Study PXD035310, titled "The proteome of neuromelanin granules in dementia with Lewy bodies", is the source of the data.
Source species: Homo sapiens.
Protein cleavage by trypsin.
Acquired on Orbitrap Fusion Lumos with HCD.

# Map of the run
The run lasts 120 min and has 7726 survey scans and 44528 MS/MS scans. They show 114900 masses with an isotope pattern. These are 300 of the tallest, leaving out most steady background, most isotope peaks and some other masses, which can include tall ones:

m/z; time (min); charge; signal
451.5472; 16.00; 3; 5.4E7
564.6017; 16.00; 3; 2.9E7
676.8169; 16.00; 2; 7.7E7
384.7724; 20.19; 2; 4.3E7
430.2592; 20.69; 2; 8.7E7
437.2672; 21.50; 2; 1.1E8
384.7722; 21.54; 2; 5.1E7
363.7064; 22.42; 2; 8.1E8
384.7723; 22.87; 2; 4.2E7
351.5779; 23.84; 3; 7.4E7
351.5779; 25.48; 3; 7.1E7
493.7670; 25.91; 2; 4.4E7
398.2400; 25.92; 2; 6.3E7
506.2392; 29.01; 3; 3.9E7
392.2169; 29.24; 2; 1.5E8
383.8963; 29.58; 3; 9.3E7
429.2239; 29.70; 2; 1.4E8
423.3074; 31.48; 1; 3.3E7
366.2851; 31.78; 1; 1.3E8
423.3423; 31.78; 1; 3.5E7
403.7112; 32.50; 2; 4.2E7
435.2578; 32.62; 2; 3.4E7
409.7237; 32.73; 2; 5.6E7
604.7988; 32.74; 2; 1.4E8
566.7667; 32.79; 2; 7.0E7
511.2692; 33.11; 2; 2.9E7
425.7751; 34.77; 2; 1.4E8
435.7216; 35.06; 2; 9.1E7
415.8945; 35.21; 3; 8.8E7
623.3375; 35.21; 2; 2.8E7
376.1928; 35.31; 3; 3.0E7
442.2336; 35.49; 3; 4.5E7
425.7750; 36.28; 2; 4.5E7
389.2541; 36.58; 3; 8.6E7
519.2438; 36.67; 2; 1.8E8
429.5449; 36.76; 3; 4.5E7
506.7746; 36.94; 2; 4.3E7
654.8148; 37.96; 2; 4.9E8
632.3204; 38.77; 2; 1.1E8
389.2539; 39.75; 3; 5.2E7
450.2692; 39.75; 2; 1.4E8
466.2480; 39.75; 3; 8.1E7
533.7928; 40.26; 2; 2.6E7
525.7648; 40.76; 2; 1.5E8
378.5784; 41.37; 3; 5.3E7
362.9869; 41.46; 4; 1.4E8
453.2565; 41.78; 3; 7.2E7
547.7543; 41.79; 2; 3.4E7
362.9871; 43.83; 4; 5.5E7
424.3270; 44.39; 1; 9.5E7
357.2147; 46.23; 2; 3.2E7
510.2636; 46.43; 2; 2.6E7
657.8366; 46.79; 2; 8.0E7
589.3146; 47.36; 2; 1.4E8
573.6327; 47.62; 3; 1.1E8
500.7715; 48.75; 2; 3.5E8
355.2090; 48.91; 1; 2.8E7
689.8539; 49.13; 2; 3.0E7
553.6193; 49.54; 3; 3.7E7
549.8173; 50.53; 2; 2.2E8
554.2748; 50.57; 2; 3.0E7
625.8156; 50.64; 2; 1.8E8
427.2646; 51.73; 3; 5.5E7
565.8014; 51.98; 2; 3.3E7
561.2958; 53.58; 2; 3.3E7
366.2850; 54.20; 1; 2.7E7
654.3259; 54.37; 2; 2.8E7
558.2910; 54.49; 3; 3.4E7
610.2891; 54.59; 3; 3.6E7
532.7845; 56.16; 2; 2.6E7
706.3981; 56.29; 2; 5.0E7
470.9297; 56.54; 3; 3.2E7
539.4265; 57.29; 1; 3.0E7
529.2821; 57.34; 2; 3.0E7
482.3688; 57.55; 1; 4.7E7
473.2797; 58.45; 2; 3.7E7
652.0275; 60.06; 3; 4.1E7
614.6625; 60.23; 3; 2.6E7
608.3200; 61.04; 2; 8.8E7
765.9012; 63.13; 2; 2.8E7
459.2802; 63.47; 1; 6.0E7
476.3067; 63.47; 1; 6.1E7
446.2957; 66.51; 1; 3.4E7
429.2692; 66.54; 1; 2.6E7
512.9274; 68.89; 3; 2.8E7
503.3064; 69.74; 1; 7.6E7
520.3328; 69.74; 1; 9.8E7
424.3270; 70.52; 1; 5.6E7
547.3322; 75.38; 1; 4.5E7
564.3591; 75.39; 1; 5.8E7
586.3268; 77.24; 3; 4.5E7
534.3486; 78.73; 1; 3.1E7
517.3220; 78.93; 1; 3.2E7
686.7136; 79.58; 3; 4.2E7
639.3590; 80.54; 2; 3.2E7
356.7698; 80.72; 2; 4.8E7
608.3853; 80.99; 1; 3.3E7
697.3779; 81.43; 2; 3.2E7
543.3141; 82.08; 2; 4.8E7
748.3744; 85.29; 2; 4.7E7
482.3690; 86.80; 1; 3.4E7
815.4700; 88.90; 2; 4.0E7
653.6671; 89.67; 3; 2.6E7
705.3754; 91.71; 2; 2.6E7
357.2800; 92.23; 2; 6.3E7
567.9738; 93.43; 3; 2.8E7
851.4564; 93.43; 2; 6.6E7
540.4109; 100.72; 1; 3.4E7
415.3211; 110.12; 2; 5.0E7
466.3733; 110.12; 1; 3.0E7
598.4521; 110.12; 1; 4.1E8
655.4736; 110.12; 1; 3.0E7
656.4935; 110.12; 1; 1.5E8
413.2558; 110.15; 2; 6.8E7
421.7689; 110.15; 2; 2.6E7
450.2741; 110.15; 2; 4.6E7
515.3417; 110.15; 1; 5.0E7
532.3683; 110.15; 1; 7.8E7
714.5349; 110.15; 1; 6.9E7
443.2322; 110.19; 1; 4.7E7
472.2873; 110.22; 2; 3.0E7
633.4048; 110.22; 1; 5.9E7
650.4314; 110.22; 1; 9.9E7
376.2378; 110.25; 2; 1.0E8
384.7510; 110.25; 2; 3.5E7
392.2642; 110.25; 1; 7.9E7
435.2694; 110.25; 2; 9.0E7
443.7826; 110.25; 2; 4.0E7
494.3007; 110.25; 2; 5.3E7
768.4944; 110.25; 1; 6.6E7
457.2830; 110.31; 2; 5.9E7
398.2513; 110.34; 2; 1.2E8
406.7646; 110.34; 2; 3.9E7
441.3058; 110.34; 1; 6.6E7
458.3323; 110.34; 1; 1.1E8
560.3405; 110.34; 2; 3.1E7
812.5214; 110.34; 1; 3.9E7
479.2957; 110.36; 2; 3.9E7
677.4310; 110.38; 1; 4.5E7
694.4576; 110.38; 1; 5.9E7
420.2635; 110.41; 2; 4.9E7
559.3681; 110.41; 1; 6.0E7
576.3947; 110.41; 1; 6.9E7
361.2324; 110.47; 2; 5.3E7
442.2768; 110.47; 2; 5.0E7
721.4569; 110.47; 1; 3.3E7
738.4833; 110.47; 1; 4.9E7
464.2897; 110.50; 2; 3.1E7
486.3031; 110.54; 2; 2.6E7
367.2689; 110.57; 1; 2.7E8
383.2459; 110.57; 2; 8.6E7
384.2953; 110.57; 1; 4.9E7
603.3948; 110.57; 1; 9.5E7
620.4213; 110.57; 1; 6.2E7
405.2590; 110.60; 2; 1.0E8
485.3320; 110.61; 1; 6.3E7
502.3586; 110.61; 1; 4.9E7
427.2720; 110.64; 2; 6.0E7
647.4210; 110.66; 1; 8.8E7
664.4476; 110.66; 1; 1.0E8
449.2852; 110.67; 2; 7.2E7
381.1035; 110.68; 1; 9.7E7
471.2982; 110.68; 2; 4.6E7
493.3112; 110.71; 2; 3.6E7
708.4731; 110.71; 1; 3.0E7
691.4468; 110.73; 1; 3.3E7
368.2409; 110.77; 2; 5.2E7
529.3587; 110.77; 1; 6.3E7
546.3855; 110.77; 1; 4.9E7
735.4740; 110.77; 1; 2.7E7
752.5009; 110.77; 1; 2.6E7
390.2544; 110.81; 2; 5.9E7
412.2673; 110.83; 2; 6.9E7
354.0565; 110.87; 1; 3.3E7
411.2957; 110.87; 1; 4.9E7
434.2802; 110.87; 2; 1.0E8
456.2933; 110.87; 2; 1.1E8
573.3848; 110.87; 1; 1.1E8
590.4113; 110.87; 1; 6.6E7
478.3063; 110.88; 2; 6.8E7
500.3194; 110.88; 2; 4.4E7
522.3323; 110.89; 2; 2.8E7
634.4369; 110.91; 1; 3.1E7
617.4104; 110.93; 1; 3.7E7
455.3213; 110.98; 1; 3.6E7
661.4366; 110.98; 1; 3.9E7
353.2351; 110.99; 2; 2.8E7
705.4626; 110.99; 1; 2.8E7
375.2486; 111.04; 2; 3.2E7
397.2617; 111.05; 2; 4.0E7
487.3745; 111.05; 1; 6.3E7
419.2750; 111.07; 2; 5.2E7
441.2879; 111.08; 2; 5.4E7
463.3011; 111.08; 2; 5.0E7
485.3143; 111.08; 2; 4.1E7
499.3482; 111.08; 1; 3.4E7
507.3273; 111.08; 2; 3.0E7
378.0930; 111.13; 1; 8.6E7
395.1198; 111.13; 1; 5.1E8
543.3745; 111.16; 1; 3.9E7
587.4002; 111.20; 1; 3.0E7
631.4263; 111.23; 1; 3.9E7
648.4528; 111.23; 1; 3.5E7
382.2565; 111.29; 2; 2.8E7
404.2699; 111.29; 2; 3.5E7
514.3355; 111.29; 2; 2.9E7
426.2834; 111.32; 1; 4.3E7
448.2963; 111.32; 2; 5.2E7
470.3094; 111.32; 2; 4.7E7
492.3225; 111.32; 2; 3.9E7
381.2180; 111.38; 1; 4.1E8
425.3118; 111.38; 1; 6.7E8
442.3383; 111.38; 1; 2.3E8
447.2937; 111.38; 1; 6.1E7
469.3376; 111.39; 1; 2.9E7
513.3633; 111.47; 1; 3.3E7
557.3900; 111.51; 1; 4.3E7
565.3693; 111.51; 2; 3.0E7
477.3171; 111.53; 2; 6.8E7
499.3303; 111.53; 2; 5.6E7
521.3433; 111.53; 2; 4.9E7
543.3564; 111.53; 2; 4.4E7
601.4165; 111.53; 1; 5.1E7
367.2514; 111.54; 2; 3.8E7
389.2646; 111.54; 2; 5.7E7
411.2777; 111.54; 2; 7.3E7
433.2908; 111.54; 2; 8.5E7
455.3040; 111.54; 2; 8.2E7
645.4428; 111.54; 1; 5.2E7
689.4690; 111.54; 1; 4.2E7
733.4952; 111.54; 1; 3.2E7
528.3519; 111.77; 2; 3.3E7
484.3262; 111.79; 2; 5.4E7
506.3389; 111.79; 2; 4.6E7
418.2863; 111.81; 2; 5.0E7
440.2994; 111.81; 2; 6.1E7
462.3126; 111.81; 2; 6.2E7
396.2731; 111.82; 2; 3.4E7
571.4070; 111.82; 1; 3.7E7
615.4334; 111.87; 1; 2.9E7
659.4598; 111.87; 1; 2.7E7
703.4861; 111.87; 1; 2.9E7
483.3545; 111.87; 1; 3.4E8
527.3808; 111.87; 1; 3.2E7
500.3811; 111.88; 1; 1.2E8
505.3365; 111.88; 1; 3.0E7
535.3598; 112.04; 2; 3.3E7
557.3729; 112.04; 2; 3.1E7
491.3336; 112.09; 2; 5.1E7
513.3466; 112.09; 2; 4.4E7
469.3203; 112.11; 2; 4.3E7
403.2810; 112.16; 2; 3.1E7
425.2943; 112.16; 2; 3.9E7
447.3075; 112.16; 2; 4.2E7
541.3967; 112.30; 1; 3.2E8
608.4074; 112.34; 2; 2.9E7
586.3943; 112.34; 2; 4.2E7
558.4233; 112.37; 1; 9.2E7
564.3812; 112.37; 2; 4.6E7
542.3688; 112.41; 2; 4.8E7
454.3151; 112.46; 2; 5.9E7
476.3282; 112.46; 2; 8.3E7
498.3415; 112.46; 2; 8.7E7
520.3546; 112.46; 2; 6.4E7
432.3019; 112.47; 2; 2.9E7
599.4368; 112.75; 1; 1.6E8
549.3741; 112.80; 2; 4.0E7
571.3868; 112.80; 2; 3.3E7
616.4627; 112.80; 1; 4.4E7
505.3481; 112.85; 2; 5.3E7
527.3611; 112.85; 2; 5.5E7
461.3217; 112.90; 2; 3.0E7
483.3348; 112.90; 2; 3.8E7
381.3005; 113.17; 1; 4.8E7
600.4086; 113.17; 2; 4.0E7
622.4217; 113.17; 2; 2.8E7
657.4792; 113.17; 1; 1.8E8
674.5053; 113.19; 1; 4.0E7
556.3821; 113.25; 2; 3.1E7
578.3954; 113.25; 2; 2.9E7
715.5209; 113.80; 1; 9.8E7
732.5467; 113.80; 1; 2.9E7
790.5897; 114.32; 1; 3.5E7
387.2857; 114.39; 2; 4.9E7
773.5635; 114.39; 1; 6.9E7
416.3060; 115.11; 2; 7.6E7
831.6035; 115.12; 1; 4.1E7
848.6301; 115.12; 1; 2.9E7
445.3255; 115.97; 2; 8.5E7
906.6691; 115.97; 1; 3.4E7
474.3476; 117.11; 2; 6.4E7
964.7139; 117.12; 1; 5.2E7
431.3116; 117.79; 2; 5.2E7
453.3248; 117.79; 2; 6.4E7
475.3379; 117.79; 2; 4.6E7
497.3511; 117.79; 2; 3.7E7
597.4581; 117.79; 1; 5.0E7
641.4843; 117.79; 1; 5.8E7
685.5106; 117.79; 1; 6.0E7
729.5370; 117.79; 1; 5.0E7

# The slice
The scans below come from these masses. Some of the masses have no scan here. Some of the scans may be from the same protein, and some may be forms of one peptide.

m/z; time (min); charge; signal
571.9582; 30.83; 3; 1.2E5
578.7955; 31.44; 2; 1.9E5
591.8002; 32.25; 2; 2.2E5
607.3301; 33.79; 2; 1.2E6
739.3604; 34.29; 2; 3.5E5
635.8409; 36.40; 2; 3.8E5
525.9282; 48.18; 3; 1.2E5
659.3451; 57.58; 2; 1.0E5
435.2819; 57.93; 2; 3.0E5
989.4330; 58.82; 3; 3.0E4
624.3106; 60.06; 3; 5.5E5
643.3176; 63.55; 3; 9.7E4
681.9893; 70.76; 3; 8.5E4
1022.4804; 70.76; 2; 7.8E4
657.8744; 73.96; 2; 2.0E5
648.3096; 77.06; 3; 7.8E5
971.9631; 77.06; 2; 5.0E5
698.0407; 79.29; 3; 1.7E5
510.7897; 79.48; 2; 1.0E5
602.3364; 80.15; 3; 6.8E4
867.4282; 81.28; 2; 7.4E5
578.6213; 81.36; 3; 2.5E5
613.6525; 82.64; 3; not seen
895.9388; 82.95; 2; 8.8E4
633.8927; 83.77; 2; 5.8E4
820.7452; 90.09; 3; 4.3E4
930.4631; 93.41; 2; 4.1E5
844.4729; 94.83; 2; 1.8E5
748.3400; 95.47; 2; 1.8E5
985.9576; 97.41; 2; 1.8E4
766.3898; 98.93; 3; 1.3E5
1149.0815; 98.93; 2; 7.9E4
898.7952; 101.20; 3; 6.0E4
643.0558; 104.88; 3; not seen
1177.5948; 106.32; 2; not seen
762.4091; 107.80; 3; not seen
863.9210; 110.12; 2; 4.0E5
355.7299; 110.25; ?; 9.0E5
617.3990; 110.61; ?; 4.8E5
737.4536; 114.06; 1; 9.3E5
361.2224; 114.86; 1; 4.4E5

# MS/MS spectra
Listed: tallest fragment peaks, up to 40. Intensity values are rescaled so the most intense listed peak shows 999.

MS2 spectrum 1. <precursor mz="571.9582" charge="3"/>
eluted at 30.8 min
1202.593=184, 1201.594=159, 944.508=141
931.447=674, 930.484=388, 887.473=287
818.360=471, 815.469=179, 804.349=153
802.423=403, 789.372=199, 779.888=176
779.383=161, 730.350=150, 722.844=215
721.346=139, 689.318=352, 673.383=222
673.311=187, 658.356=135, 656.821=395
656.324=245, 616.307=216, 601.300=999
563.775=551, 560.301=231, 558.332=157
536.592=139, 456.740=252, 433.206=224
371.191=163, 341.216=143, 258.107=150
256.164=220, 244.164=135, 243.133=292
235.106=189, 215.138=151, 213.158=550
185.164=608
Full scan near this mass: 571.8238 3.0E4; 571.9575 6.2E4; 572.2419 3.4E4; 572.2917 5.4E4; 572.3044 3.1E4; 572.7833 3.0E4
Peptide: unassigned

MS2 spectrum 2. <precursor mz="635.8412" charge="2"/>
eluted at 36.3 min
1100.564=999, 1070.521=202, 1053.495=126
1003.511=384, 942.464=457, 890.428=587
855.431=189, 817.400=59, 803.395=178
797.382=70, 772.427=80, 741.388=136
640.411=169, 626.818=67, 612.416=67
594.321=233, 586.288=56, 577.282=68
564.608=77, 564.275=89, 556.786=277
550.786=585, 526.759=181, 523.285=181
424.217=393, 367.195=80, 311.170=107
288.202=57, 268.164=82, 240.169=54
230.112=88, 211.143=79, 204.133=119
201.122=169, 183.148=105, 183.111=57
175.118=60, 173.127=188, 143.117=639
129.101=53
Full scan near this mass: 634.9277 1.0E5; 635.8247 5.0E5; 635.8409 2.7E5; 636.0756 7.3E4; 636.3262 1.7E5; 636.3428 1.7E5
Peptide: (cam)-IPLSGSNQEIR
Posterior probability: 0.85
Also possible: anything else (0.15)
Interpreted peaks: 1100.56 = y10, 143.12 = a1, 890.43 = y8, 550.79 = y10^2, 1003.51 = y9, 594.32 = b6-18, 173.13 = internal LS-28, 803.40 = y7, 201.12 = internal LS, 183.15 = internal PL-28, 268.16 = b2, 211.14 = internal PL, 175.12 = y1, 183.11 = internal LS-18, 288.20 = y2, 240.17 = a2

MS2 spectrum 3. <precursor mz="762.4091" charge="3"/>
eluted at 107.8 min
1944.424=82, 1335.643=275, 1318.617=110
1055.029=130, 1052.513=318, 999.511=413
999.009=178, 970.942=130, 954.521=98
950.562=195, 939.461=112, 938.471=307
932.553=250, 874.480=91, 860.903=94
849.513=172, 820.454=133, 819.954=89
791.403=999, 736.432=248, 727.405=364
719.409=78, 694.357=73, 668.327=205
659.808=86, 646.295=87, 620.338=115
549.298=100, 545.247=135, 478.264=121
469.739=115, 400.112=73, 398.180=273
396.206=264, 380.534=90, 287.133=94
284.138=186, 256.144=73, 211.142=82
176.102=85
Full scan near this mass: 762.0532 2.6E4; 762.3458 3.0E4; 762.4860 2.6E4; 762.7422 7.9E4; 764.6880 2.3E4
Peptide: QPIGVAAVITPWNFPSAM(ox)ITR
Posterior probability: 0.90
Interpreted peaks: 791.40 = y7, 727.41 = y7-64, 1052.51 = y9, 938.47 = y8, 1335.64 = y11, 398.18 = internal PWN, 396.21 = y7^2, 932.55 = b10-18, 736.43 = b8, 668.33 = y11^2, 950.56 = b10, 284.14 = internal PW, 849.51 = b9, 545.25 = internal PWNF, 478.26 = b5-17, 620.34 = b7-17, 469.74 = y8^2, 1318.62 = y11-17, 549.30 = b6-17, 659.81 = y11-17^2, 211.14 = internal PI, 719.41 = b8-17, 256.14 = internal PW-28, 694.36 = y6

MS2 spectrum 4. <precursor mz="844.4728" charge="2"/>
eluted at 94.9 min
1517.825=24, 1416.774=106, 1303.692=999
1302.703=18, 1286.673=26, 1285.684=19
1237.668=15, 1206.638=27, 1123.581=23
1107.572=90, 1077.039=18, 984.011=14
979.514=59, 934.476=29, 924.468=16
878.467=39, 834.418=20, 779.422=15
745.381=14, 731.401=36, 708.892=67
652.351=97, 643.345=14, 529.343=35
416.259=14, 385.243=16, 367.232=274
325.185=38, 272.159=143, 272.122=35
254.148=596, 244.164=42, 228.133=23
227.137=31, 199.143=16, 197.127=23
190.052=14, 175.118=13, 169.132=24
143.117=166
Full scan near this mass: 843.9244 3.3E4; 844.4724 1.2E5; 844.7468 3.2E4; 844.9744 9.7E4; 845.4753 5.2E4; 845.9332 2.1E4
Peptide: ASILNTWISLKQADK
Posterior probability: 0.60
Also possible: anything else (0.40)
Interpreted peaks: 1303.69 = y11, 254.15 = b3-18, 367.23 = b4-18, 272.16 = b3, 1416.77 = y12, 652.35 = y11^2, 708.89 = y12^2, 244.16 = a3, 1286.67 = y11-17, 228.13 = internal LN, 1285.68 = y11-18, 385.24 = b4, 643.35 = y11-18^2

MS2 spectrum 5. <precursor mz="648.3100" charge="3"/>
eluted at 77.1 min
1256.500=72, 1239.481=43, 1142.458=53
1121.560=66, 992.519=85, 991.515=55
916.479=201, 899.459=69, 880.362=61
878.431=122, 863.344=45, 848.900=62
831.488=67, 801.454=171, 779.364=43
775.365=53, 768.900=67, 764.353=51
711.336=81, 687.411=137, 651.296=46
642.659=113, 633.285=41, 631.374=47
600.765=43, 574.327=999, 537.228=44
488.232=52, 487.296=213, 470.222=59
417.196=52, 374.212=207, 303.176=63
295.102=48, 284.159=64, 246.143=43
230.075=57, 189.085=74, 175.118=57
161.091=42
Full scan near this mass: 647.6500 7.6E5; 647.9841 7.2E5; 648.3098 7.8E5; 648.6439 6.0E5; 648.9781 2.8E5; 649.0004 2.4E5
Peptide: TSIDAYDNFDNISLAQR
Posterior probability: 0.99
Interpreted peaks: 574.33 = y5, 487.30 = y4, 374.21 = y3, 916.48 = y8, 801.45 = y7, 687.41 = y6, 189.09 = b2, 1256.50 = b11, 899.46 = y8-17, 284.16 = b3-18, 303.18 = y2, 880.36 = b8, 470.22 = b5-18, 175.12 = y1, 230.08 = internal DN, 1142.46 = b10, 417.20 = b4, 488.23 = b5, 651.30 = b6, 863.34 = b8-17, 1239.48 = b11-17, 161.09 = a2, 633.29 = b6-18

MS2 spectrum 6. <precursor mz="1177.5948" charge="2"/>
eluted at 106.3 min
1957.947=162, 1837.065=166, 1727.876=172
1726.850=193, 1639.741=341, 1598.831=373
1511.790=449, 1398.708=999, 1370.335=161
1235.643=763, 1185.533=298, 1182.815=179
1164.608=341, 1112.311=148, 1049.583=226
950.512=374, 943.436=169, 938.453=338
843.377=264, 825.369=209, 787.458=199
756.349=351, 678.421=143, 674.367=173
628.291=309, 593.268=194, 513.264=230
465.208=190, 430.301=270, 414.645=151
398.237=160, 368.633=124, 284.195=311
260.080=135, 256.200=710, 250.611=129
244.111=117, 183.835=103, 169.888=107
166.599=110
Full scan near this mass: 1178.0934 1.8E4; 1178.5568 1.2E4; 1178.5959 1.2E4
Peptide: (cam)-IINDDQSLYADVYLEDGLIK
Posterior probability: 0.75
Also possible: anything else (0.25)
Interpreted peaks: 1398.71 = y12, 1235.64 = y11, 256.20 = a2, 1511.79 = y13, 950.51 = y8, 1598.83 = y14, 756.35 = b6, 1164.61 = y10, 938.45 = b8-18, 284.20 = b2, 628.29 = b5, 430.30 = y4, 843.38 = b7, 513.26 = b4, 1049.58 = y9, 825.37 = b7-18, 787.46 = y7, 674.37 = y6, 398.24 = b3

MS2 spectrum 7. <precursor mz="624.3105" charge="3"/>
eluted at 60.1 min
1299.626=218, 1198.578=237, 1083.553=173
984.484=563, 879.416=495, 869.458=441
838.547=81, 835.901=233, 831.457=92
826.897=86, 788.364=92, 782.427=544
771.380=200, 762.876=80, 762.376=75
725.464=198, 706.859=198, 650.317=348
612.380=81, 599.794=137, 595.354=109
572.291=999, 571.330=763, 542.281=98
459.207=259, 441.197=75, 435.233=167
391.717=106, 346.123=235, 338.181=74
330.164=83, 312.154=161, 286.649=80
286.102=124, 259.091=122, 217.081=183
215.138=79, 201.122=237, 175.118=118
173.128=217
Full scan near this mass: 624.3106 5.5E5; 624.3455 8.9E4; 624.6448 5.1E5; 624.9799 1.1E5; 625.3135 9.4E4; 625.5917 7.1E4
Peptide: ISEELTDVDSPLPHYR
Posterior probability: 0.99
Interpreted peaks: 572.29 = b5, 984.48 = y8, 782.43 = y6, 879.42 = y15^2, 869.46 = y7, 650.32 = y11^2, 459.21 = b4, 201.12 = b2, 1198.58 = y10, 346.12 = internal SEE, 835.90 = y14^2, 1299.63 = b12, 173.13 = a2, 771.38 = y13^2, 706.86 = y12^2, 217.08 = internal SE, 1083.55 = y9, 435.23 = y7^2, 312.15 = b3-18, 599.79 = y10^2, 259.09 = internal EE, 175.12 = y1, 391.72 = y6^2, 542.28 = y9^2, 788.36 = b7, 826.90 = y14-18^2, 330.16 = b3, 762.88 = y13-18^2 isotope, 286.65 = y4^2, 215.14 = internal LT, 441.20 = b4-18, 762.38 = y13-18^2, 338.18 = y2

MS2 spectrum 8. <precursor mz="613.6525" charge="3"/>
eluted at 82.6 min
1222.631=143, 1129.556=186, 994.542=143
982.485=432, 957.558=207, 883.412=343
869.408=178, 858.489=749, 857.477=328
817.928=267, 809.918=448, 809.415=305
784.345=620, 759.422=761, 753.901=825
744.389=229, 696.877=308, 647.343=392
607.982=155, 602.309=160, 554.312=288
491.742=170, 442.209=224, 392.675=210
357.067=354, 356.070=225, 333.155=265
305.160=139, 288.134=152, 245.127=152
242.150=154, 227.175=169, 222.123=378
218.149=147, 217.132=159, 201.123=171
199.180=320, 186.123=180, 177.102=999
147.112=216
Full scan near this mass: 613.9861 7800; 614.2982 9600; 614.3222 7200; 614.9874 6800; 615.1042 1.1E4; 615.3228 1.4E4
Peptide: (cam)-FQNVADLHLYLYSAK
Posterior probability: 0.80
Also possible: anything else (0.20)
Interpreted peaks: 177.10 = a1, 753.90 = y13^2, 809.92 = y14-17^2 isotope, 647.34 = y11^2, 857.48 = y7, 696.88 = y12^2, 809.42 = y14-17^2, 554.31 = y9^2, 817.93 = y14^2, 333.16 = b2, 744.39 = y6, 147.11 = y1, 201.12 = y2-17, 491.74 = b8^2, 607.98 = parent-17^3, 218.15 = y2, 994.54 = y8, 1222.63 = y10, 305.16 = a2

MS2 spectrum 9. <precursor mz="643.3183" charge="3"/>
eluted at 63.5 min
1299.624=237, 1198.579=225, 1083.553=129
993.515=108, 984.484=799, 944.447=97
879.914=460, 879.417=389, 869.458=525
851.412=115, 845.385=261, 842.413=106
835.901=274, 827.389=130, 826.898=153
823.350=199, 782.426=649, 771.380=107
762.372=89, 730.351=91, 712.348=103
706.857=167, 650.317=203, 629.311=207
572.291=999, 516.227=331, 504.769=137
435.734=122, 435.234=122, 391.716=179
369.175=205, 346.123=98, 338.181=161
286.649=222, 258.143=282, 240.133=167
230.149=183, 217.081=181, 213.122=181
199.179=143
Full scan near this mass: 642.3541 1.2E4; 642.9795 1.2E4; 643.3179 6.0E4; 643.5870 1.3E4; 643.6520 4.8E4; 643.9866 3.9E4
Relative to scan 7, this peptide measures about 57.02 Da heavier. The peaks in common include that scan's y8, y9, y10, y11^2, y12^2, y13^2, y14^2 and y15^2. Moved by the same mass: scan 7's b2 to 258.14, b4 to 516.23, b5 to 629.31, b7 to 845.39.
Peptide: (cam)-ISEELTDVDSPLPHYR
Posterior probability: 0.90
Interpreted peaks: 572.29 = y4, 984.48 = y8, 782.43 = y6, 869.46 = y7, 879.91 = y15^2 isotope, 879.42 = y15^2, 516.23 = b4, 258.14 = b2, 835.90 = y14^2, 845.39 = b7, 1299.62 = y11, 1198.58 = y10, 286.65 = y4^2, 629.31 = b5, 369.18 = b3-18, 650.32 = y11^2, 230.15 = a2, 217.08 = internal SE, 391.72 = y6^2, 240.13 = b2-18, 706.86 = y12^2, 338.18 = y2, 826.90 = y14-18^2, 1083.55 = y9, 435.73 = y7^2 isotope, 435.23 = y7^2, 771.38 = y13^2, 712.35 = b6-18, 346.12 = internal SEE, 944.45 = b8, 762.37 = y13-18^2

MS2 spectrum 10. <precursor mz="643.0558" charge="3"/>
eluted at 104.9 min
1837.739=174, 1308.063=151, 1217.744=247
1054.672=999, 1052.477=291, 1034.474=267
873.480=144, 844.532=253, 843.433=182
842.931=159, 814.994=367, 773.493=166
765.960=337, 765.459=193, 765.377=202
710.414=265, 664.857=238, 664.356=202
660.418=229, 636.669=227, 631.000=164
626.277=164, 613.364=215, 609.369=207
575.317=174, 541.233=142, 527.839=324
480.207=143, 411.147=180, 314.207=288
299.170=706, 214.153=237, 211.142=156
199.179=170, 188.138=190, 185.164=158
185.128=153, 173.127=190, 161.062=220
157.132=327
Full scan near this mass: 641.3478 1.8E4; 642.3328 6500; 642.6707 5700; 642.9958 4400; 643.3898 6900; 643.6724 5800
Peptide: (cam)-LQVAQLYPIAIFIKPR
Posterior probability: 0.30
Also possible: anything else (0.70)
Interpreted peaks: 1054.67 = y9, 299.17 = b2, 814.99 = y14^2, 765.96 = y13^2 isotope, 157.13 = internal IA-28, 527.84 = y9^2, 710.41 = b6, 844.53 = y7, 1217.74 = y10, 660.42 = y5, 609.37 = y10^2, 765.46 = y13^2, 773.49 = y6, 211.14 = internal PI, 185.13 = internal IA, 873.48 = b7

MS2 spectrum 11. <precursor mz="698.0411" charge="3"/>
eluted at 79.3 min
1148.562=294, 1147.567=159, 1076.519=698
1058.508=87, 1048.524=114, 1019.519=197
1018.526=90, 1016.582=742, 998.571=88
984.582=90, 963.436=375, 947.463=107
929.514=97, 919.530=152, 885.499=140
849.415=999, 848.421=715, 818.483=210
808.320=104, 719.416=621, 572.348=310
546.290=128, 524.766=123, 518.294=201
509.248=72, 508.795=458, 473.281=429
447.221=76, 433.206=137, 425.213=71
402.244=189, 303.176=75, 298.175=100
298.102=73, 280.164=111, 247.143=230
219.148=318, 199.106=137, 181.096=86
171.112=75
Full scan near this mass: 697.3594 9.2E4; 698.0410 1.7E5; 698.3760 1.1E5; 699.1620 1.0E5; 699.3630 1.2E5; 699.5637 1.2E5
Peptide: IKAEYEGDGIPTVFVAVAGR
Posterior probability: 0.90
Interpreted peaks: 1016.58 = y10, 1076.52 = b10, 719.42 = y7, 508.80 = y10^2, 473.28 = y5, 963.44 = b9, 219.15 = internal VF-28, 572.35 = y6, 247.14 = internal VF, 818.48 = y8, 402.24 = y4, 919.53 = y9, 199.11 = internal PT, 1048.52 = a10, 280.16 = internal PTV-18, 298.18 = internal PTV, 998.57 = y10-18, 1058.51 = b10-18, 181.10 = internal PT-18, 303.18 = y3, 171.11 = internal GI

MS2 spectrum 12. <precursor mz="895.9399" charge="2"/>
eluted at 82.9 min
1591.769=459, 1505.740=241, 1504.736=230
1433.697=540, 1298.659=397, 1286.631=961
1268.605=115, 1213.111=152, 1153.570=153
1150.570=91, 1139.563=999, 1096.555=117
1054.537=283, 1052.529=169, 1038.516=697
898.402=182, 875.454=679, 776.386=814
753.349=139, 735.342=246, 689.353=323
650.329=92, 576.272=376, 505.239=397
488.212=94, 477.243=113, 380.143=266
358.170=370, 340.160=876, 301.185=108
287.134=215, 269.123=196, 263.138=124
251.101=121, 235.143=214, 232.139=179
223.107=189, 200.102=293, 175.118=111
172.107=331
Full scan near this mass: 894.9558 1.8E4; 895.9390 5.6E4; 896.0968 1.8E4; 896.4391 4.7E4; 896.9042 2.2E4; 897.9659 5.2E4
Peptide: (cam)-AASAFFTYVSLSQEGR
Posterior probability: 0.70
Also possible: anything else (0.30)
Interpreted peaks: 1139.56 = y10, 1286.63 = y11, 340.16 = b4-18, 776.39 = y7, 1038.52 = y9, 875.45 = y8, 1433.70 = y12, 1591.77 = y14, 505.24 = b5, 576.27 = y5, 358.17 = b4, 172.11 = a2, 689.35 = y6, 200.10 = b2, 735.34 = b7-18, 1505.74 = y13 isotope, 1504.74 = y13, 287.13 = b3, 235.14 = internal YV-28, 269.12 = b3-18, 898.40 = b8-18, 232.14 = y2, 753.35 = b7, 263.14 = internal YV, 477.24 = a5, 175.12 = y1

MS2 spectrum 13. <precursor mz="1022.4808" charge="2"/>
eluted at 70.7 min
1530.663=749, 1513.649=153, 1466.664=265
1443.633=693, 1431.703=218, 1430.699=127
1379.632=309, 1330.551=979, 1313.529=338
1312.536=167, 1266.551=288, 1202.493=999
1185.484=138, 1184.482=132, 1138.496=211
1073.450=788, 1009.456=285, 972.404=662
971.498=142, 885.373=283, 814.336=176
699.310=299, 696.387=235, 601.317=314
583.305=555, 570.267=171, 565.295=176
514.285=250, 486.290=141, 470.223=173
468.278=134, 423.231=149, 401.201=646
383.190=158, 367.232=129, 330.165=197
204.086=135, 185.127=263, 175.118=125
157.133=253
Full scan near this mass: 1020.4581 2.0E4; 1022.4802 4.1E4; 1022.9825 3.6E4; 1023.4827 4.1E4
Peptide: AITDLSLQETSADEM(ox)TFR
Posterior probability: 0.99
Interpreted peaks: 1202.49 = y10, 1330.55 = y11, 1073.45 = y9, 1530.66 = y13, 1443.63 = y12, 972.40 = y8, 401.20 = b4, 583.31 = b6-18, 1313.53 = y11-17, 601.32 = b6, 1379.63 = y12-64, 699.31 = y5, 1266.55 = y11-64, 1009.46 = y9-64, 885.37 = y7, 1466.66 = y13-64, 185.13 = b2, 157.13 = a2, 514.29 = b5, 696.39 = b7-18, 1138.50 = y10-64, 330.17 = internal ITD, 814.34 = y6, 570.27 = y4, 1312.54 = y11-18, 383.19 = b4-18, 1513.65 = y13-17, 423.23 = y3, 971.50 = b9, 486.29 = a5, 1185.48 = y10-18 isotope, 1184.48 = y10-18, 175.12 = y1

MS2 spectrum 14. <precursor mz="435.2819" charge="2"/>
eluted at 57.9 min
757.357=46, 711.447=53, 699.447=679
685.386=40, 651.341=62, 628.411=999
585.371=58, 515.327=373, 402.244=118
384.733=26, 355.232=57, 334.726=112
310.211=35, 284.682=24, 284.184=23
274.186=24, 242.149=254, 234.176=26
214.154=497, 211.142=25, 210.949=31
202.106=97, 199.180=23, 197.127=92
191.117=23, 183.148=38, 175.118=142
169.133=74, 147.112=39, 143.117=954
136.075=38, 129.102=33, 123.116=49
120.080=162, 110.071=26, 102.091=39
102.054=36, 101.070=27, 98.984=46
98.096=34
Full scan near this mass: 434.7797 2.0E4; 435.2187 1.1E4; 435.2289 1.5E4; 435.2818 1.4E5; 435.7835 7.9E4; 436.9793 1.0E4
Peptide: (cam)-LALLQVR
Posterior probability: 0.85
Also possible: anything else (0.15)
Interpreted peaks: 628.41 = y5, 143.12 = a1, 699.45 = y6, 214.15 = a2, 515.33 = y4, 242.15 = b2, 175.12 = y1, 402.24 = y3, 355.23 = b3, 101.07 = imm Q, 274.19 = y2

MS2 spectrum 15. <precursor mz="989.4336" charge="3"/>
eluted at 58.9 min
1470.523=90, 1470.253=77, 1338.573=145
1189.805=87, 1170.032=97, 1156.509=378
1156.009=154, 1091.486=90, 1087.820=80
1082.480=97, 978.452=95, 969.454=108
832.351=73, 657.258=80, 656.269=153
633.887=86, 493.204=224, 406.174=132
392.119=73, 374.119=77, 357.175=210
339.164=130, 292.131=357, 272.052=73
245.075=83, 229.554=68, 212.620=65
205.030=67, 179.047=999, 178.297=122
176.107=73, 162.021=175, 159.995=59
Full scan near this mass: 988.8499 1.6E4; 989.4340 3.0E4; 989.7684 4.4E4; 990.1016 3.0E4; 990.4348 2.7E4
Peptide: SPATPQAKPDGVTATAADEEEDEYSGGLC(cam)
Posterior probability: 0.90
Interpreted peaks: 179.05 = y1, 1156.51 = b23^2 isotope, 292.13 = y2, 493.20 = y5, 357.18 = b4, 1156.01 = b23^2, 656.27 = y6, 406.17 = y4, 339.16 = b4-18, 969.45 = b20^2, 1082.48 = b22-18^2, 1091.49 = b22^2, 245.08 = internal DE, 374.12 = internal DEE

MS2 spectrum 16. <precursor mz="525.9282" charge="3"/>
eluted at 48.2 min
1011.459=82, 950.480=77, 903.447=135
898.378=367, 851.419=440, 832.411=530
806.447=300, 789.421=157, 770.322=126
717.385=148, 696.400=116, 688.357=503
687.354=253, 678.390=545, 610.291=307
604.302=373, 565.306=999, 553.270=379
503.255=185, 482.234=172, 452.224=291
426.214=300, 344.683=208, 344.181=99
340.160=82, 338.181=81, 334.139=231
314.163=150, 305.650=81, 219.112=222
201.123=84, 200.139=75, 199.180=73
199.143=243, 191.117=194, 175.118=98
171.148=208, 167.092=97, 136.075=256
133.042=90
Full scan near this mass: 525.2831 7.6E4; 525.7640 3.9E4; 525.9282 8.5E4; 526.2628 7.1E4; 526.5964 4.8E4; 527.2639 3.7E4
Peptide: (cam)-HSSLAGC(cam)QIINYR
Posterior probability: 0.30
Also possible: H(cam)SSLAGC(cam)QIINYR (0.30); anything else (0.40)
The peaks do not settle the modification site.
Interpreted peaks, assuming the first: 565.31 = y4, 678.39 = y5, 553.27 = b5, 898.38 = b8, 610.29 = b6, 806.45 = y6, 452.22 = y3, 136.08 = imm Y, 482.23 = b4, 789.42 = y6-17, 770.32 = b7, 175.12 = y1, 167.09 = a1, 133.04 = imm C(cam), 201.12 = internal SL, 1011.46 = b9, 305.65 = b6^2, 338.18 = y2

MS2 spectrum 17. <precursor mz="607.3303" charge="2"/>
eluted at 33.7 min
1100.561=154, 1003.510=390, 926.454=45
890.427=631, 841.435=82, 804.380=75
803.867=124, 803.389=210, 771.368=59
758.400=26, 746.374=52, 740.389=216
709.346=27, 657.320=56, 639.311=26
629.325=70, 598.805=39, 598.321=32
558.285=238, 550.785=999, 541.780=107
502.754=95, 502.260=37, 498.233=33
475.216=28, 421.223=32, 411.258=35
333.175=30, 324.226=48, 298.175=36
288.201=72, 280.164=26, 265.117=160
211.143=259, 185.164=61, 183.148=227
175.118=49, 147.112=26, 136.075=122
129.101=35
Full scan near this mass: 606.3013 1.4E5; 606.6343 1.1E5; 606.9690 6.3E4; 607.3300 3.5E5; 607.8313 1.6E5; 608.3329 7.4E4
Relative to scan 2, the neutral mass is about 57.02 Da lighter. Shared peaks include scan 2's y1, y2, y7, y8, y9, y10 and y10^2. Moved by the same mass: that scan's b2 to 211.14.
Peptide: IPLSGSNQEIR
Posterior probability: 0.99
Interpreted peaks: 550.79 = y10^2, 890.43 = y8, 1003.51 = y9, 211.14 = b2, 183.15 = a2, 803.39 = y7, 1100.56 = y10, 541.78 = y10-18^2, 288.20 = y2, 746.37 = y6, 175.12 = y1, 324.23 = b3, 926.45 = b9, 502.26 = y9^2, 298.18 = internal PLS, 411.26 = b4, 598.32 = parent-18^2, 280.16 = internal PLS-18

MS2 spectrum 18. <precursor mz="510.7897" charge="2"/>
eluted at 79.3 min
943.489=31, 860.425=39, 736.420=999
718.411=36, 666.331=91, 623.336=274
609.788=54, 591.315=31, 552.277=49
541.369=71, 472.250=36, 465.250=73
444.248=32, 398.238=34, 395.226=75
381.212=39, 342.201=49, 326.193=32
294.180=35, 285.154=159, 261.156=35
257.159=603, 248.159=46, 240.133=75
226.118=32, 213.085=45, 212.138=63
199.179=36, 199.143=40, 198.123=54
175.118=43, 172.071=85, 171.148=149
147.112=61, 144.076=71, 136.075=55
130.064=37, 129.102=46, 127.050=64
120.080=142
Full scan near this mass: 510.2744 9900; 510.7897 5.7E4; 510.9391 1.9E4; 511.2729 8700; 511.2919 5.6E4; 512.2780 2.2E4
Peptide: (cam)-NILIDFTK
Posterior probability: 0.85
Also possible: anything else (0.15)
Interpreted peaks: 736.42 = y6, 257.16 = a2, 623.34 = y5, 285.15 = b2, 120.08 = imm F, 172.07 = b1, 395.23 = y3, 144.08 = a1, 147.11 = y1, 342.20 = internal LID, 129.10 = y1-18, 248.16 = y2, 381.21 = b3-17, 718.41 = y6-18, 398.24 = b3

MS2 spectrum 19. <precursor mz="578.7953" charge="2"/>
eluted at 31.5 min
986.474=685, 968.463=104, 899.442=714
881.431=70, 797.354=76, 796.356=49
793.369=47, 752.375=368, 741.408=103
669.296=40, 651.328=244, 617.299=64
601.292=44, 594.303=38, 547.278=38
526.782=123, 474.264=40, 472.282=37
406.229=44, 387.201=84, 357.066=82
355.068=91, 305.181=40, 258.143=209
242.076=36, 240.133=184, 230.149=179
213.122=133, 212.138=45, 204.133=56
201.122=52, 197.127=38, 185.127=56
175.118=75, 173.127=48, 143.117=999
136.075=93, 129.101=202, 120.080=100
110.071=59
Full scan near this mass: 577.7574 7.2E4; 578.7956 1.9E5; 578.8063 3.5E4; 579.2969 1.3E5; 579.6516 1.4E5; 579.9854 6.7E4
Peptide: (cam)-ISFTGSTTTGK
Posterior probability: 0.70
Also possible: anything else (0.30)
Interpreted peaks: 143.12 = a1, 899.44 = y9, 986.47 = y10, 752.38 = y8, 651.33 = y7, 258.14 = b2, 129.10 = y1-18, 240.13 = b2-18, 230.15 = a2, 968.46 = y10-18, 120.08 = imm F, 387.20 = b3-18, 881.43 = y9-18, 204.13 = y2, 406.23 = y4, 305.18 = y3, 594.30 = y6

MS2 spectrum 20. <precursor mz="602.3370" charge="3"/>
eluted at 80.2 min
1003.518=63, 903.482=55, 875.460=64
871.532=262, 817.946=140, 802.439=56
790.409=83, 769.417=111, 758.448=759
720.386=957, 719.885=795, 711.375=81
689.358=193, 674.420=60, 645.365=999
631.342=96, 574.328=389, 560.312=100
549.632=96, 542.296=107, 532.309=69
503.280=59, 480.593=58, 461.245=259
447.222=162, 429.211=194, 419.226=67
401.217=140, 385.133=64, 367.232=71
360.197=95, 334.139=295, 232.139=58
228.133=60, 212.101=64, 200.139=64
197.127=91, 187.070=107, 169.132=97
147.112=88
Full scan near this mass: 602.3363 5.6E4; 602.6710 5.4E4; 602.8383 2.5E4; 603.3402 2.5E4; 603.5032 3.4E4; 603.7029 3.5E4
Peptide: (cam)-LPVPPLQQSLDHYLK
Posterior probability: 0.90
Interpreted peaks: 720.39 = y12^2 isotope, 719.89 = y12^2, 817.95 = y14^2, 769.42 = y13^2, 560.31 = y4, 147.11 = y1, 711.38 = y12-17^2, 367.23 = b3, 875.46 = y7, 1003.52 = y8, 674.42 = b6

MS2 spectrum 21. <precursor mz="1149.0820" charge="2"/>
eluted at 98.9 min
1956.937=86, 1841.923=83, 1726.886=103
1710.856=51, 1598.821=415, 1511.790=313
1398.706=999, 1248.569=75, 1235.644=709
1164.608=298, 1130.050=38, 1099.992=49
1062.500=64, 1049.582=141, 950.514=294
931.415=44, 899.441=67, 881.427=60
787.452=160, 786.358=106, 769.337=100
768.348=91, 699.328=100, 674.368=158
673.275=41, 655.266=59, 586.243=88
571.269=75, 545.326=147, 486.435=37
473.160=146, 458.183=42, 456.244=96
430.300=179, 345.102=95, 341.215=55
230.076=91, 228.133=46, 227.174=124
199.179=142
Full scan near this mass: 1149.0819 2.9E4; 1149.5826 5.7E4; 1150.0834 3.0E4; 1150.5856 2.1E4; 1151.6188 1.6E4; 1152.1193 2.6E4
Peptide: IINDDQSLYADVYLEDGLIK
Posterior probability: 0.99
Interpreted peaks: 1398.71 = y12, 1235.64 = y11, 1598.82 = y14, 1511.79 = y13, 1164.61 = y10, 950.51 = y8, 430.30 = y4, 787.45 = y7, 674.37 = y6, 545.33 = y5, 473.16 = internal NDDQ, 199.18 = a2, 1049.58 = y9, 227.17 = b2, 786.36 = b7, 1726.89 = y15, 699.33 = b6, 769.34 = b7-17, 456.24 = b4, 345.10 = internal NDD, 230.08 = internal ND, 768.35 = b7-18, 1956.94 = y17, 1248.57 = b11, 571.27 = b5, 899.44 = b8, 1062.50 = b9, 881.43 = b8-18, 341.22 = b3, 228.13 = internal IN, 458.18 = internal INDD

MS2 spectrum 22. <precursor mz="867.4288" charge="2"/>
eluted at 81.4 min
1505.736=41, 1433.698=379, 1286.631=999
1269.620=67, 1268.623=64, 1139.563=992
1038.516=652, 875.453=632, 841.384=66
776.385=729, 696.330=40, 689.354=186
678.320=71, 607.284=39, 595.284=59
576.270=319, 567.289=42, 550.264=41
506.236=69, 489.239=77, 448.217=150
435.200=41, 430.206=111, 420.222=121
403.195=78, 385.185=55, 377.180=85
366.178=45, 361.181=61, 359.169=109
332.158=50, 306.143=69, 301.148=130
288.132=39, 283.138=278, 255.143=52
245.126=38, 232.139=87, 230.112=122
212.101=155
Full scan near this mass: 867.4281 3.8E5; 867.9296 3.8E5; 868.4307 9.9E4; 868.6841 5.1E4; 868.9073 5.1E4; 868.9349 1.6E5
Peptide: AASAFFTYVSLSQEGR
Posterior probability: 0.99
Interpreted peaks: 1286.63 = y11, 1139.56 = y10, 776.39 = y7, 1038.52 = y9, 875.45 = y8, 1433.70 = y12, 576.27 = y5, 283.14 = b4-18, 689.35 = y6, 212.10 = b3-18, 448.22 = b5, 301.15 = b4, 230.11 = b3, 420.22 = a5, 430.21 = b5-18, 232.14 = y2, 377.18 = internal ASAF, 489.24 = y4, 678.32 = b7-18, 306.14 = internal SAF, 1269.62 = y11-18 isotope, 841.38 = b8-18, 1268.62 = y11-18, 361.18 = y3, 595.28 = b6, 366.18 = internal AFF, 567.29 = a6, 696.33 = b7, 288.13 = internal SAF-18

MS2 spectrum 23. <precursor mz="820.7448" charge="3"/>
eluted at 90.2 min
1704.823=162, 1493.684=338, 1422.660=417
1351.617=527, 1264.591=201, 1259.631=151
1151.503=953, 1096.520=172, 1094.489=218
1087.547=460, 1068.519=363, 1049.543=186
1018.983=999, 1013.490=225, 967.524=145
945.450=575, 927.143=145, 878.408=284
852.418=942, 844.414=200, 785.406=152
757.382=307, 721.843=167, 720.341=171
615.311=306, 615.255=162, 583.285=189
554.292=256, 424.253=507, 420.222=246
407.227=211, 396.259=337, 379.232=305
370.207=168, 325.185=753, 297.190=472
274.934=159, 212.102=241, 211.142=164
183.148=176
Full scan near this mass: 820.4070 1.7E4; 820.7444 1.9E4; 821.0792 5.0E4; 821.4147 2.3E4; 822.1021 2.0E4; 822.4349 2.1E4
Peptide: (cam)-GPLVFGEPIAASLGTDGTHYWSK
Posterior probability: 0.70
Also possible: anything else (0.30)
Interpreted peaks: 1018.98 = y19^2, 1151.50 = y10, 852.42 = y16^2, 325.19 = b3, 945.45 = y18^2, 1351.62 = y12, 424.25 = b4, 297.19 = a3, 1422.66 = y13, 1068.52 = y20^2, 1493.68 = y14, 396.26 = a4, 757.38 = b7, 878.41 = y7, 420.22 = y3, 212.10 = b2, 1094.49 = y9, 1264.59 = y11, 583.29 = y4, 183.15 = internal PL-28, 720.34 = y5, 211.14 = internal PL, 967.52 = b9

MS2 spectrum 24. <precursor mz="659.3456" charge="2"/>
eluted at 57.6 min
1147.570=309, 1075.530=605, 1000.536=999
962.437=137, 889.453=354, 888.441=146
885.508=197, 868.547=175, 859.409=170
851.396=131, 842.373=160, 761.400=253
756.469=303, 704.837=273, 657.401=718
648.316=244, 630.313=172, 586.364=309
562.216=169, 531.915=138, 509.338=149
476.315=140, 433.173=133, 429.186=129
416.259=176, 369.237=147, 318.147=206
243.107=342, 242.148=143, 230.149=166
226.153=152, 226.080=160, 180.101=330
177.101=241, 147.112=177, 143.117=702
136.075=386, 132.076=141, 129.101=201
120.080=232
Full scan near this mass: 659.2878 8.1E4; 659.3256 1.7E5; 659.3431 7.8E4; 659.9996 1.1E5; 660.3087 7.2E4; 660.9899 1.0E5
Peptide: (cam)-LM(ox)DEVAGIVAAR
Posterior probability: 0.85
Also possible: anything else (0.15)
Interpreted peaks: 1000.54 = y10, 657.40 = y7, 143.12 = a1, 586.36 = y6, 1147.57 = y11, 756.47 = y8, 318.15 = b2, 885.51 = y9, 416.26 = y4, 562.22 = b4, 242.15 = internal AGI, 433.17 = b3

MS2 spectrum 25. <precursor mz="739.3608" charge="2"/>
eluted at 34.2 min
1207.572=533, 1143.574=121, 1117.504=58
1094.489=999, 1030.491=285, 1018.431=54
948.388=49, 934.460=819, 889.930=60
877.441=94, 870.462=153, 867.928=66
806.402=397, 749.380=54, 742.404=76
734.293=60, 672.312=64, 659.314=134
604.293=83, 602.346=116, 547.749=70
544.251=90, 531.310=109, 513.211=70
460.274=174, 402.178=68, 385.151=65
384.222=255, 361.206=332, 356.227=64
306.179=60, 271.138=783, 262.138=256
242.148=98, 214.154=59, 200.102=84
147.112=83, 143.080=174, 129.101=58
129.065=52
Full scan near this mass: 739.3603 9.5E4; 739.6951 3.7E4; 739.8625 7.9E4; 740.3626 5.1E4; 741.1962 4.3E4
Peptide: AAQLC(cam)GAGM(ox)AAVVDK
Posterior probability: 0.99
Interpreted peaks: 1094.49 = y11, 934.46 = y10, 271.14 = b3, 1207.57 = y12, 806.40 = y8, 361.21 = y3, 1030.49 = y11-64, 262.14 = y2, 384.22 = b4, 460.27 = y4, 143.08 = b2, 870.46 = y10-64, 659.31 = y13-18^2, 1143.57 = y12-64, 602.35 = y6, 531.31 = y5, 242.15 = internal QL, 877.44 = y9, 544.25 = b5, 200.10 = internal AQ, 147.11 = y1, 604.29 = y12^2, 742.40 = y8-64, 547.75 = y11^2, 402.18 = internal QLC(cam), 672.31 = b7, 356.23 = a4, 214.15 = internal QL-28, 1117.50 = b12, 129.10 = y1-18, 1018.43 = b11, 749.38 = y7, 129.07 = internal GA

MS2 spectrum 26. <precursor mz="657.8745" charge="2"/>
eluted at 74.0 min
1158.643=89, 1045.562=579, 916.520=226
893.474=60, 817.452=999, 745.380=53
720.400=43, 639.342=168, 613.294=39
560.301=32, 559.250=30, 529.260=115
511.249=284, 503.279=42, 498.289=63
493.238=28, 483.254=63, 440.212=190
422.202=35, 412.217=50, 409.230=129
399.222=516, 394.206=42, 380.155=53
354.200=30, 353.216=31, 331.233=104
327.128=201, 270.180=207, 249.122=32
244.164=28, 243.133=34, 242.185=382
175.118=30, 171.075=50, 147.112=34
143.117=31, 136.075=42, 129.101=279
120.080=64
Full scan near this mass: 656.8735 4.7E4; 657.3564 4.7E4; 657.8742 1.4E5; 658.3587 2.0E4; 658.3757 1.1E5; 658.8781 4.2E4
Peptide: (cam)-VLEVPPVVYSR
Posterior probability: 0.85
Also possible: anything else (0.15)
Interpreted peaks: 817.45 = y7, 1045.56 = y9, 399.22 = b3, 242.19 = a2, 129.10 = a1, 916.52 = y8, 270.18 = b2, 409.23 = y7^2, 1158.64 = y10, 498.29 = b4, 720.40 = y6, 136.08 = imm Y, 243.13 = internal LE, 175.12 = y1

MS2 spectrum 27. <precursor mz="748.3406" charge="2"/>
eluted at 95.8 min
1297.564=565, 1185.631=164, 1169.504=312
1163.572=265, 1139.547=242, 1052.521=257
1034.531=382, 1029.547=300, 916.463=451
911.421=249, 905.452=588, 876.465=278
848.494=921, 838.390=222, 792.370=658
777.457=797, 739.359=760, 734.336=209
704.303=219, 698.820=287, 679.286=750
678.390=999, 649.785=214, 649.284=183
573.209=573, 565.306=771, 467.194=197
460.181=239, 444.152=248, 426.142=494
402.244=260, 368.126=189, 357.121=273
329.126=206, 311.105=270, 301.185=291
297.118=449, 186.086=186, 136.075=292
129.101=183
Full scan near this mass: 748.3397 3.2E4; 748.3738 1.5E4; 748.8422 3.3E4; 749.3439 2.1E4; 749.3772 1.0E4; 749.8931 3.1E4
Peptide: C(cam)N(-nh3)VSFLLSEDGSGK
Posterior probability: 0.40
Also possible: anything else (0.60)
Interpreted peaks: 679.29 = y7, 792.37 = y8, 905.45 = y9, 573.21 = b5-18, 426.14 = b4-18, 357.12 = b3, 1052.52 = y10, 444.15 = b4, 1139.55 = y11, 704.30 = b6, 329.13 = a3, 129.10 = y1-18

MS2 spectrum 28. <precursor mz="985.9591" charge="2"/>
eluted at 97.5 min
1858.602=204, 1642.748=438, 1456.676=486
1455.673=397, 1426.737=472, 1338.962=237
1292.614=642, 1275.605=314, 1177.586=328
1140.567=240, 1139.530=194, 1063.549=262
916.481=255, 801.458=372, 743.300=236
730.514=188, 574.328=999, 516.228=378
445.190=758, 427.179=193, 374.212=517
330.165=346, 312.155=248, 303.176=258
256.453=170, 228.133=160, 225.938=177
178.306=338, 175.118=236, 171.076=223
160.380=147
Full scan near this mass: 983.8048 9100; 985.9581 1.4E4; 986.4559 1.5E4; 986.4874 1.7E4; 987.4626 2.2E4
Compared with scan 5, the neutral mass is about 28.00 Da heavier. Recurring here: scan 5's y1, y2, y3, y5, y7 and y8. Moved by the same mass: scan 5's b4 to 445.19, b5 to 516.23.
Peptide: (fo)-TSIDAYDNFDNISLAQR
Posterior probability: 0.80
Also possible: anything else (0.20)
Interpreted peaks: 574.33 = y5, 445.19 = b4, 1292.61 = y11, 374.21 = y3, 1456.68 = y12 isotope, 1455.67 = y12, 516.23 = b5, 801.46 = y7, 330.17 = b3, 1177.59 = y10, 1063.55 = y9, 303.18 = y2, 916.48 = y8, 312.16 = b3-18, 175.12 = y1, 427.18 = b4-18, 228.13 = internal NI

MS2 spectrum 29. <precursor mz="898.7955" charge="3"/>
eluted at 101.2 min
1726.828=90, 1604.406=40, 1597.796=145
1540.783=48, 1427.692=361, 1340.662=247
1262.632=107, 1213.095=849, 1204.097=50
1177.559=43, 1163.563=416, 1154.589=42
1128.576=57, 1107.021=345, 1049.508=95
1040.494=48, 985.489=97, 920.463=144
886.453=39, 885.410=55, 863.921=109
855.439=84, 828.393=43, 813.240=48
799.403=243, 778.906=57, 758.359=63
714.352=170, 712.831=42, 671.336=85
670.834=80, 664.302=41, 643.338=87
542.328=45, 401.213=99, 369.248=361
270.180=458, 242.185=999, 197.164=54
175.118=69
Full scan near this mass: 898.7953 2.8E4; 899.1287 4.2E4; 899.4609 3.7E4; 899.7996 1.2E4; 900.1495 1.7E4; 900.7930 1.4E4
Peptide: (cam)-LVVLDEELEGISPDELKDELPER
Posterior probability: 0.85
Also possible: anything else (0.15)
Interpreted peaks: 242.19 = a2, 1213.10 = y21^2, 270.18 = b2, 1163.56 = y20^2, 369.25 = b3, 1427.69 = y12, 1107.02 = y19^2, 1340.66 = y11, 799.40 = y14^2, 714.35 = y12^2, 1597.80 = y14, 920.46 = y16^2, 863.92 = y15^2, 1262.63 = y22^2, 401.21 = y3, 1049.51 = y18^2, 1726.83 = y15, 643.34 = y5, 671.34 = y11^2 isotope, 855.44 = b7, 670.83 = y11^2, 175.12 = y1, 758.36 = y6, 1128.58 = y9, 1204.10 = y21-18^2, 1040.49 = y18-18^2, 1540.78 = y13, 1154.59 = b10, 886.45 = y7

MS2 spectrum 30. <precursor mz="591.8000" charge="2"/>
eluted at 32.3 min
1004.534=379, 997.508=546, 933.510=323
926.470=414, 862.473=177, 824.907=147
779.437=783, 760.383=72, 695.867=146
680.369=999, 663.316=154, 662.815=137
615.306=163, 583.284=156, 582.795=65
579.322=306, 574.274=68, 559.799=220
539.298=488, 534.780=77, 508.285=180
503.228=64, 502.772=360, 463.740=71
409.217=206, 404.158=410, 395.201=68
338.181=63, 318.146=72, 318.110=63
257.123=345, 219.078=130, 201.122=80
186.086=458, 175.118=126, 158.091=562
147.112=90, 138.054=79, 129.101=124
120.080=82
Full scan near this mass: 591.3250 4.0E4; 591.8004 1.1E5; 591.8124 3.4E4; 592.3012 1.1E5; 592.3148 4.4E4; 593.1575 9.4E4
Peptide: (cam)-GAAM(ox)VTAVAYR
Posterior probability: 0.85
Also possible: anything else (0.15)
Interpreted peaks: 680.37 = y6, 779.44 = y7, 158.09 = a2, 997.51 = y9, 186.09 = b2, 926.47 = y8, 404.16 = b4, 257.12 = b3, 933.51 = y9-64, 579.32 = y5, 559.80 = parent-64^2, 409.22 = y3, 508.29 = y4, 862.47 = y8-64, 583.28 = parent-17^2, 219.08 = internal AM(ox), 175.12 = y1, 201.12 = internal VT, 534.78 = y10^2, 318.15 = internal AM(ox)V, 463.74 = y8^2, 582.80 = parent-18^2, 503.23 = b5, 338.18 = y2

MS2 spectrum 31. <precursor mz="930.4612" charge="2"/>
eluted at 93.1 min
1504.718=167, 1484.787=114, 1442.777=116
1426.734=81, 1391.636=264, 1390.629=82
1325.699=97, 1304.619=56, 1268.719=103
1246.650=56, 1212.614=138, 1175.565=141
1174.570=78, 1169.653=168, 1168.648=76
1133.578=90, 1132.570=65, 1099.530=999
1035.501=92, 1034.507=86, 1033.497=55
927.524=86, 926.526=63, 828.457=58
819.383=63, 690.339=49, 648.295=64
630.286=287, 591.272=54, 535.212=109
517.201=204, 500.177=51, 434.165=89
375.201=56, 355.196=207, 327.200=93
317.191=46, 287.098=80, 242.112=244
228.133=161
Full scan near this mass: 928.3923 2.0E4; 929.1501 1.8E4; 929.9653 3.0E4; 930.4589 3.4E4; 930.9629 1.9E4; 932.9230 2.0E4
Peptide: (cam)-DNFTLIPEGVNGIEER
Posterior probability: 0.35
Also possible: anything else (0.65)
Interpreted peaks: 1099.53 = y10, 630.29 = b5-18, 517.20 = b4-18, 1212.61 = y11, 535.21 = b4, 1325.70 = y12, 434.17 = b3, 1426.73 = y13, 287.10 = b2, 648.30 = b5

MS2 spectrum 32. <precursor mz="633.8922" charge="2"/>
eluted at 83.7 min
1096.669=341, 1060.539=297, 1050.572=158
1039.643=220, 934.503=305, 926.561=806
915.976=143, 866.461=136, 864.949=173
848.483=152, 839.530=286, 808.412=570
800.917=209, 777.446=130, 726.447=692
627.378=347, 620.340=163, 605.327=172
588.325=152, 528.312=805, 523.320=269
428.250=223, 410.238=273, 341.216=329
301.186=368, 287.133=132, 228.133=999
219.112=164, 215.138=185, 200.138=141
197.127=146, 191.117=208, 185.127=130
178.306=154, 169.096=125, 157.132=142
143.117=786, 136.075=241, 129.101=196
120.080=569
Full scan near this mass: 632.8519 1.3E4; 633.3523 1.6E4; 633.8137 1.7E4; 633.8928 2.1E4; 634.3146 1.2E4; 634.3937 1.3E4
Peptide: (cam)-LGLSLVVPGGGIK
Posterior probability: 0.85
Also possible: anything else (0.15)
Interpreted peaks: 228.13 = b2, 926.56 = y10, 528.31 = y6, 143.12 = a1, 726.45 = y8, 627.38 = y7, 1096.67 = y12, 341.22 = b3, 839.53 = y9, 410.24 = b4-18, 523.32 = b5-18, 428.25 = b4, 1039.64 = y11, 129.10 = y1-18, 197.13 = internal VP, 200.14 = a2

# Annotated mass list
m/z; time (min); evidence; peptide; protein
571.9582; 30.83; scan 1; unassigned; -
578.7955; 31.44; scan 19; (cam)-ISFTGSTTTGK (uncertain); ALDH5A1, if the peptide is right
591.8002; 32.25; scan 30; (cam)-GAAM(ox)VTAVAYR; HK1 (or a close relative)
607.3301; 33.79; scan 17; IPLSGSNQEIR; ERMN
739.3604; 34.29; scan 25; AAQLC(cam)GAGM(ox)AAVVDK; HK1
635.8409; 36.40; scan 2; (cam)-IPLSGSNQEIR; ERMN
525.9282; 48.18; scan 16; (cam)-HSSLAGC(cam)QIINYR (only a guess); CLTC, if the peptide is right
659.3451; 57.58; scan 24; (cam)-LM(ox)DEVAGIVAAR; ACOT7
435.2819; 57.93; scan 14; (cam)-LALLQVR; HK1 (or a close relative)
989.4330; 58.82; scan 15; SPATPQAKPDGVTATAADEEEDEYSGGLC(cam); NAPG
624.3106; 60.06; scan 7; ISEELTDVDSPLPHYR; ERMN
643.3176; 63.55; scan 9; (cam)-ISEELTDVDSPLPHYR; ERMN
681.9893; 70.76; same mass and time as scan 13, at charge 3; AITDLSLQETSADEM(ox)TFR; ERMN
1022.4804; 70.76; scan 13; AITDLSLQETSADEM(ox)TFR; ERMN
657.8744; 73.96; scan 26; (cam)-VLEVPPVVYSR; ACOT7
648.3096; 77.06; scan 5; TSIDAYDNFDNISLAQR; CLTC
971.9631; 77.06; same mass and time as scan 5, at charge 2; TSIDAYDNFDNISLAQR; CLTC
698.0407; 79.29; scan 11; IKAEYEGDGIPTVFVAVAGR; PAICS
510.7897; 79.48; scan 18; (cam)-NILIDFTK; HK1 (or a close relative)
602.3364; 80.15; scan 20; (cam)-LPVPPLQQSLDHYLK; CRAT
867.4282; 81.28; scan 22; AASAFFTYVSLSQEGR; ACOT7
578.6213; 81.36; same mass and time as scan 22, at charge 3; AASAFFTYVSLSQEGR; ACOT7
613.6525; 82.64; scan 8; (cam)-FQNVADLHLYLYSAK (uncertain); GARS1, if the peptide is right
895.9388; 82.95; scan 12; (cam)-AASAFFTYVSLSQEGR (uncertain); ACOT7, if the peptide is right
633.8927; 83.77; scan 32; (cam)-LGLSLVVPGGGIK; NAPG
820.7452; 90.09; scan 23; (cam)-GPLVFGEPIAASLGTDGTHYWSK (uncertain); CRMP1, if the peptide is right
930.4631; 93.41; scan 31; (cam)-DNFTLIPEGVNGIEER (only a guess); CRMP1, if the peptide is right
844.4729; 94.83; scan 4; ASILNTWISLKQADK (uncertain); PAICS, if the peptide is right
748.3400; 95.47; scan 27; C(cam)N(-nh3)VSFLLSEDGSGK (only a guess); HK1, if the peptide is right
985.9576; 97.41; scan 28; (fo)-TSIDAYDNFDNISLAQR (uncertain); CLTC, if the peptide is right
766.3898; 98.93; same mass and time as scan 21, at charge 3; IINDDQSLYADVYLEDGLIK; CRMP1
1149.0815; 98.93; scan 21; IINDDQSLYADVYLEDGLIK; CRMP1
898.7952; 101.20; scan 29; (cam)-LVVLDEELEGISPDELKDELPER; GMFB
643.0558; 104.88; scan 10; (cam)-LQVAQLYPIAIFIKPR (only a guess); DLG2, if the peptide is right
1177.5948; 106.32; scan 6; (cam)-IINDDQSLYADVYLEDGLIK (uncertain); CRMP1, if the peptide is right
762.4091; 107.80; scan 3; QPIGVAAVITPWNFPSAM(ox)ITR; ALDH5A1
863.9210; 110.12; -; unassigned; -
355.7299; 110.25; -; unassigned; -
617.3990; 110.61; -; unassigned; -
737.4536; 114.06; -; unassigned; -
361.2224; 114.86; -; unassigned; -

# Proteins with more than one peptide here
- Scans 2, 7, 9, 13 and 17: 3 peptides of Ermin (ERMN, Q8TAM6). These scans cover residues 29-44, 93-110 and 118-128 of its 284 residues.
- Scans 14, 18, 25 and 30: 4 peptides of Hexokinase-1 (HK1, P19367). These scans cover residues 452-462, 756-763, 795-801 and 830-844 of its 917 residues. 3 of the peptides could also come from a close relative. Scan 27 may belong here too.
- Scans 15 and 32: 2 peptides of Gamma-soluble NSF attachment protein (NAPG, Q99747). These scans cover residues 269-281 and 284-312 of its 312 residues.
- Scans 22, 24 and 26: 3 peptides of Cytosolic acyl coenzyme A thioester hydrolase (ACOT7, O00154). These scans cover residues 173-183, 253-264 and 325-340 of its 380 residues. Scan 12 may belong here too.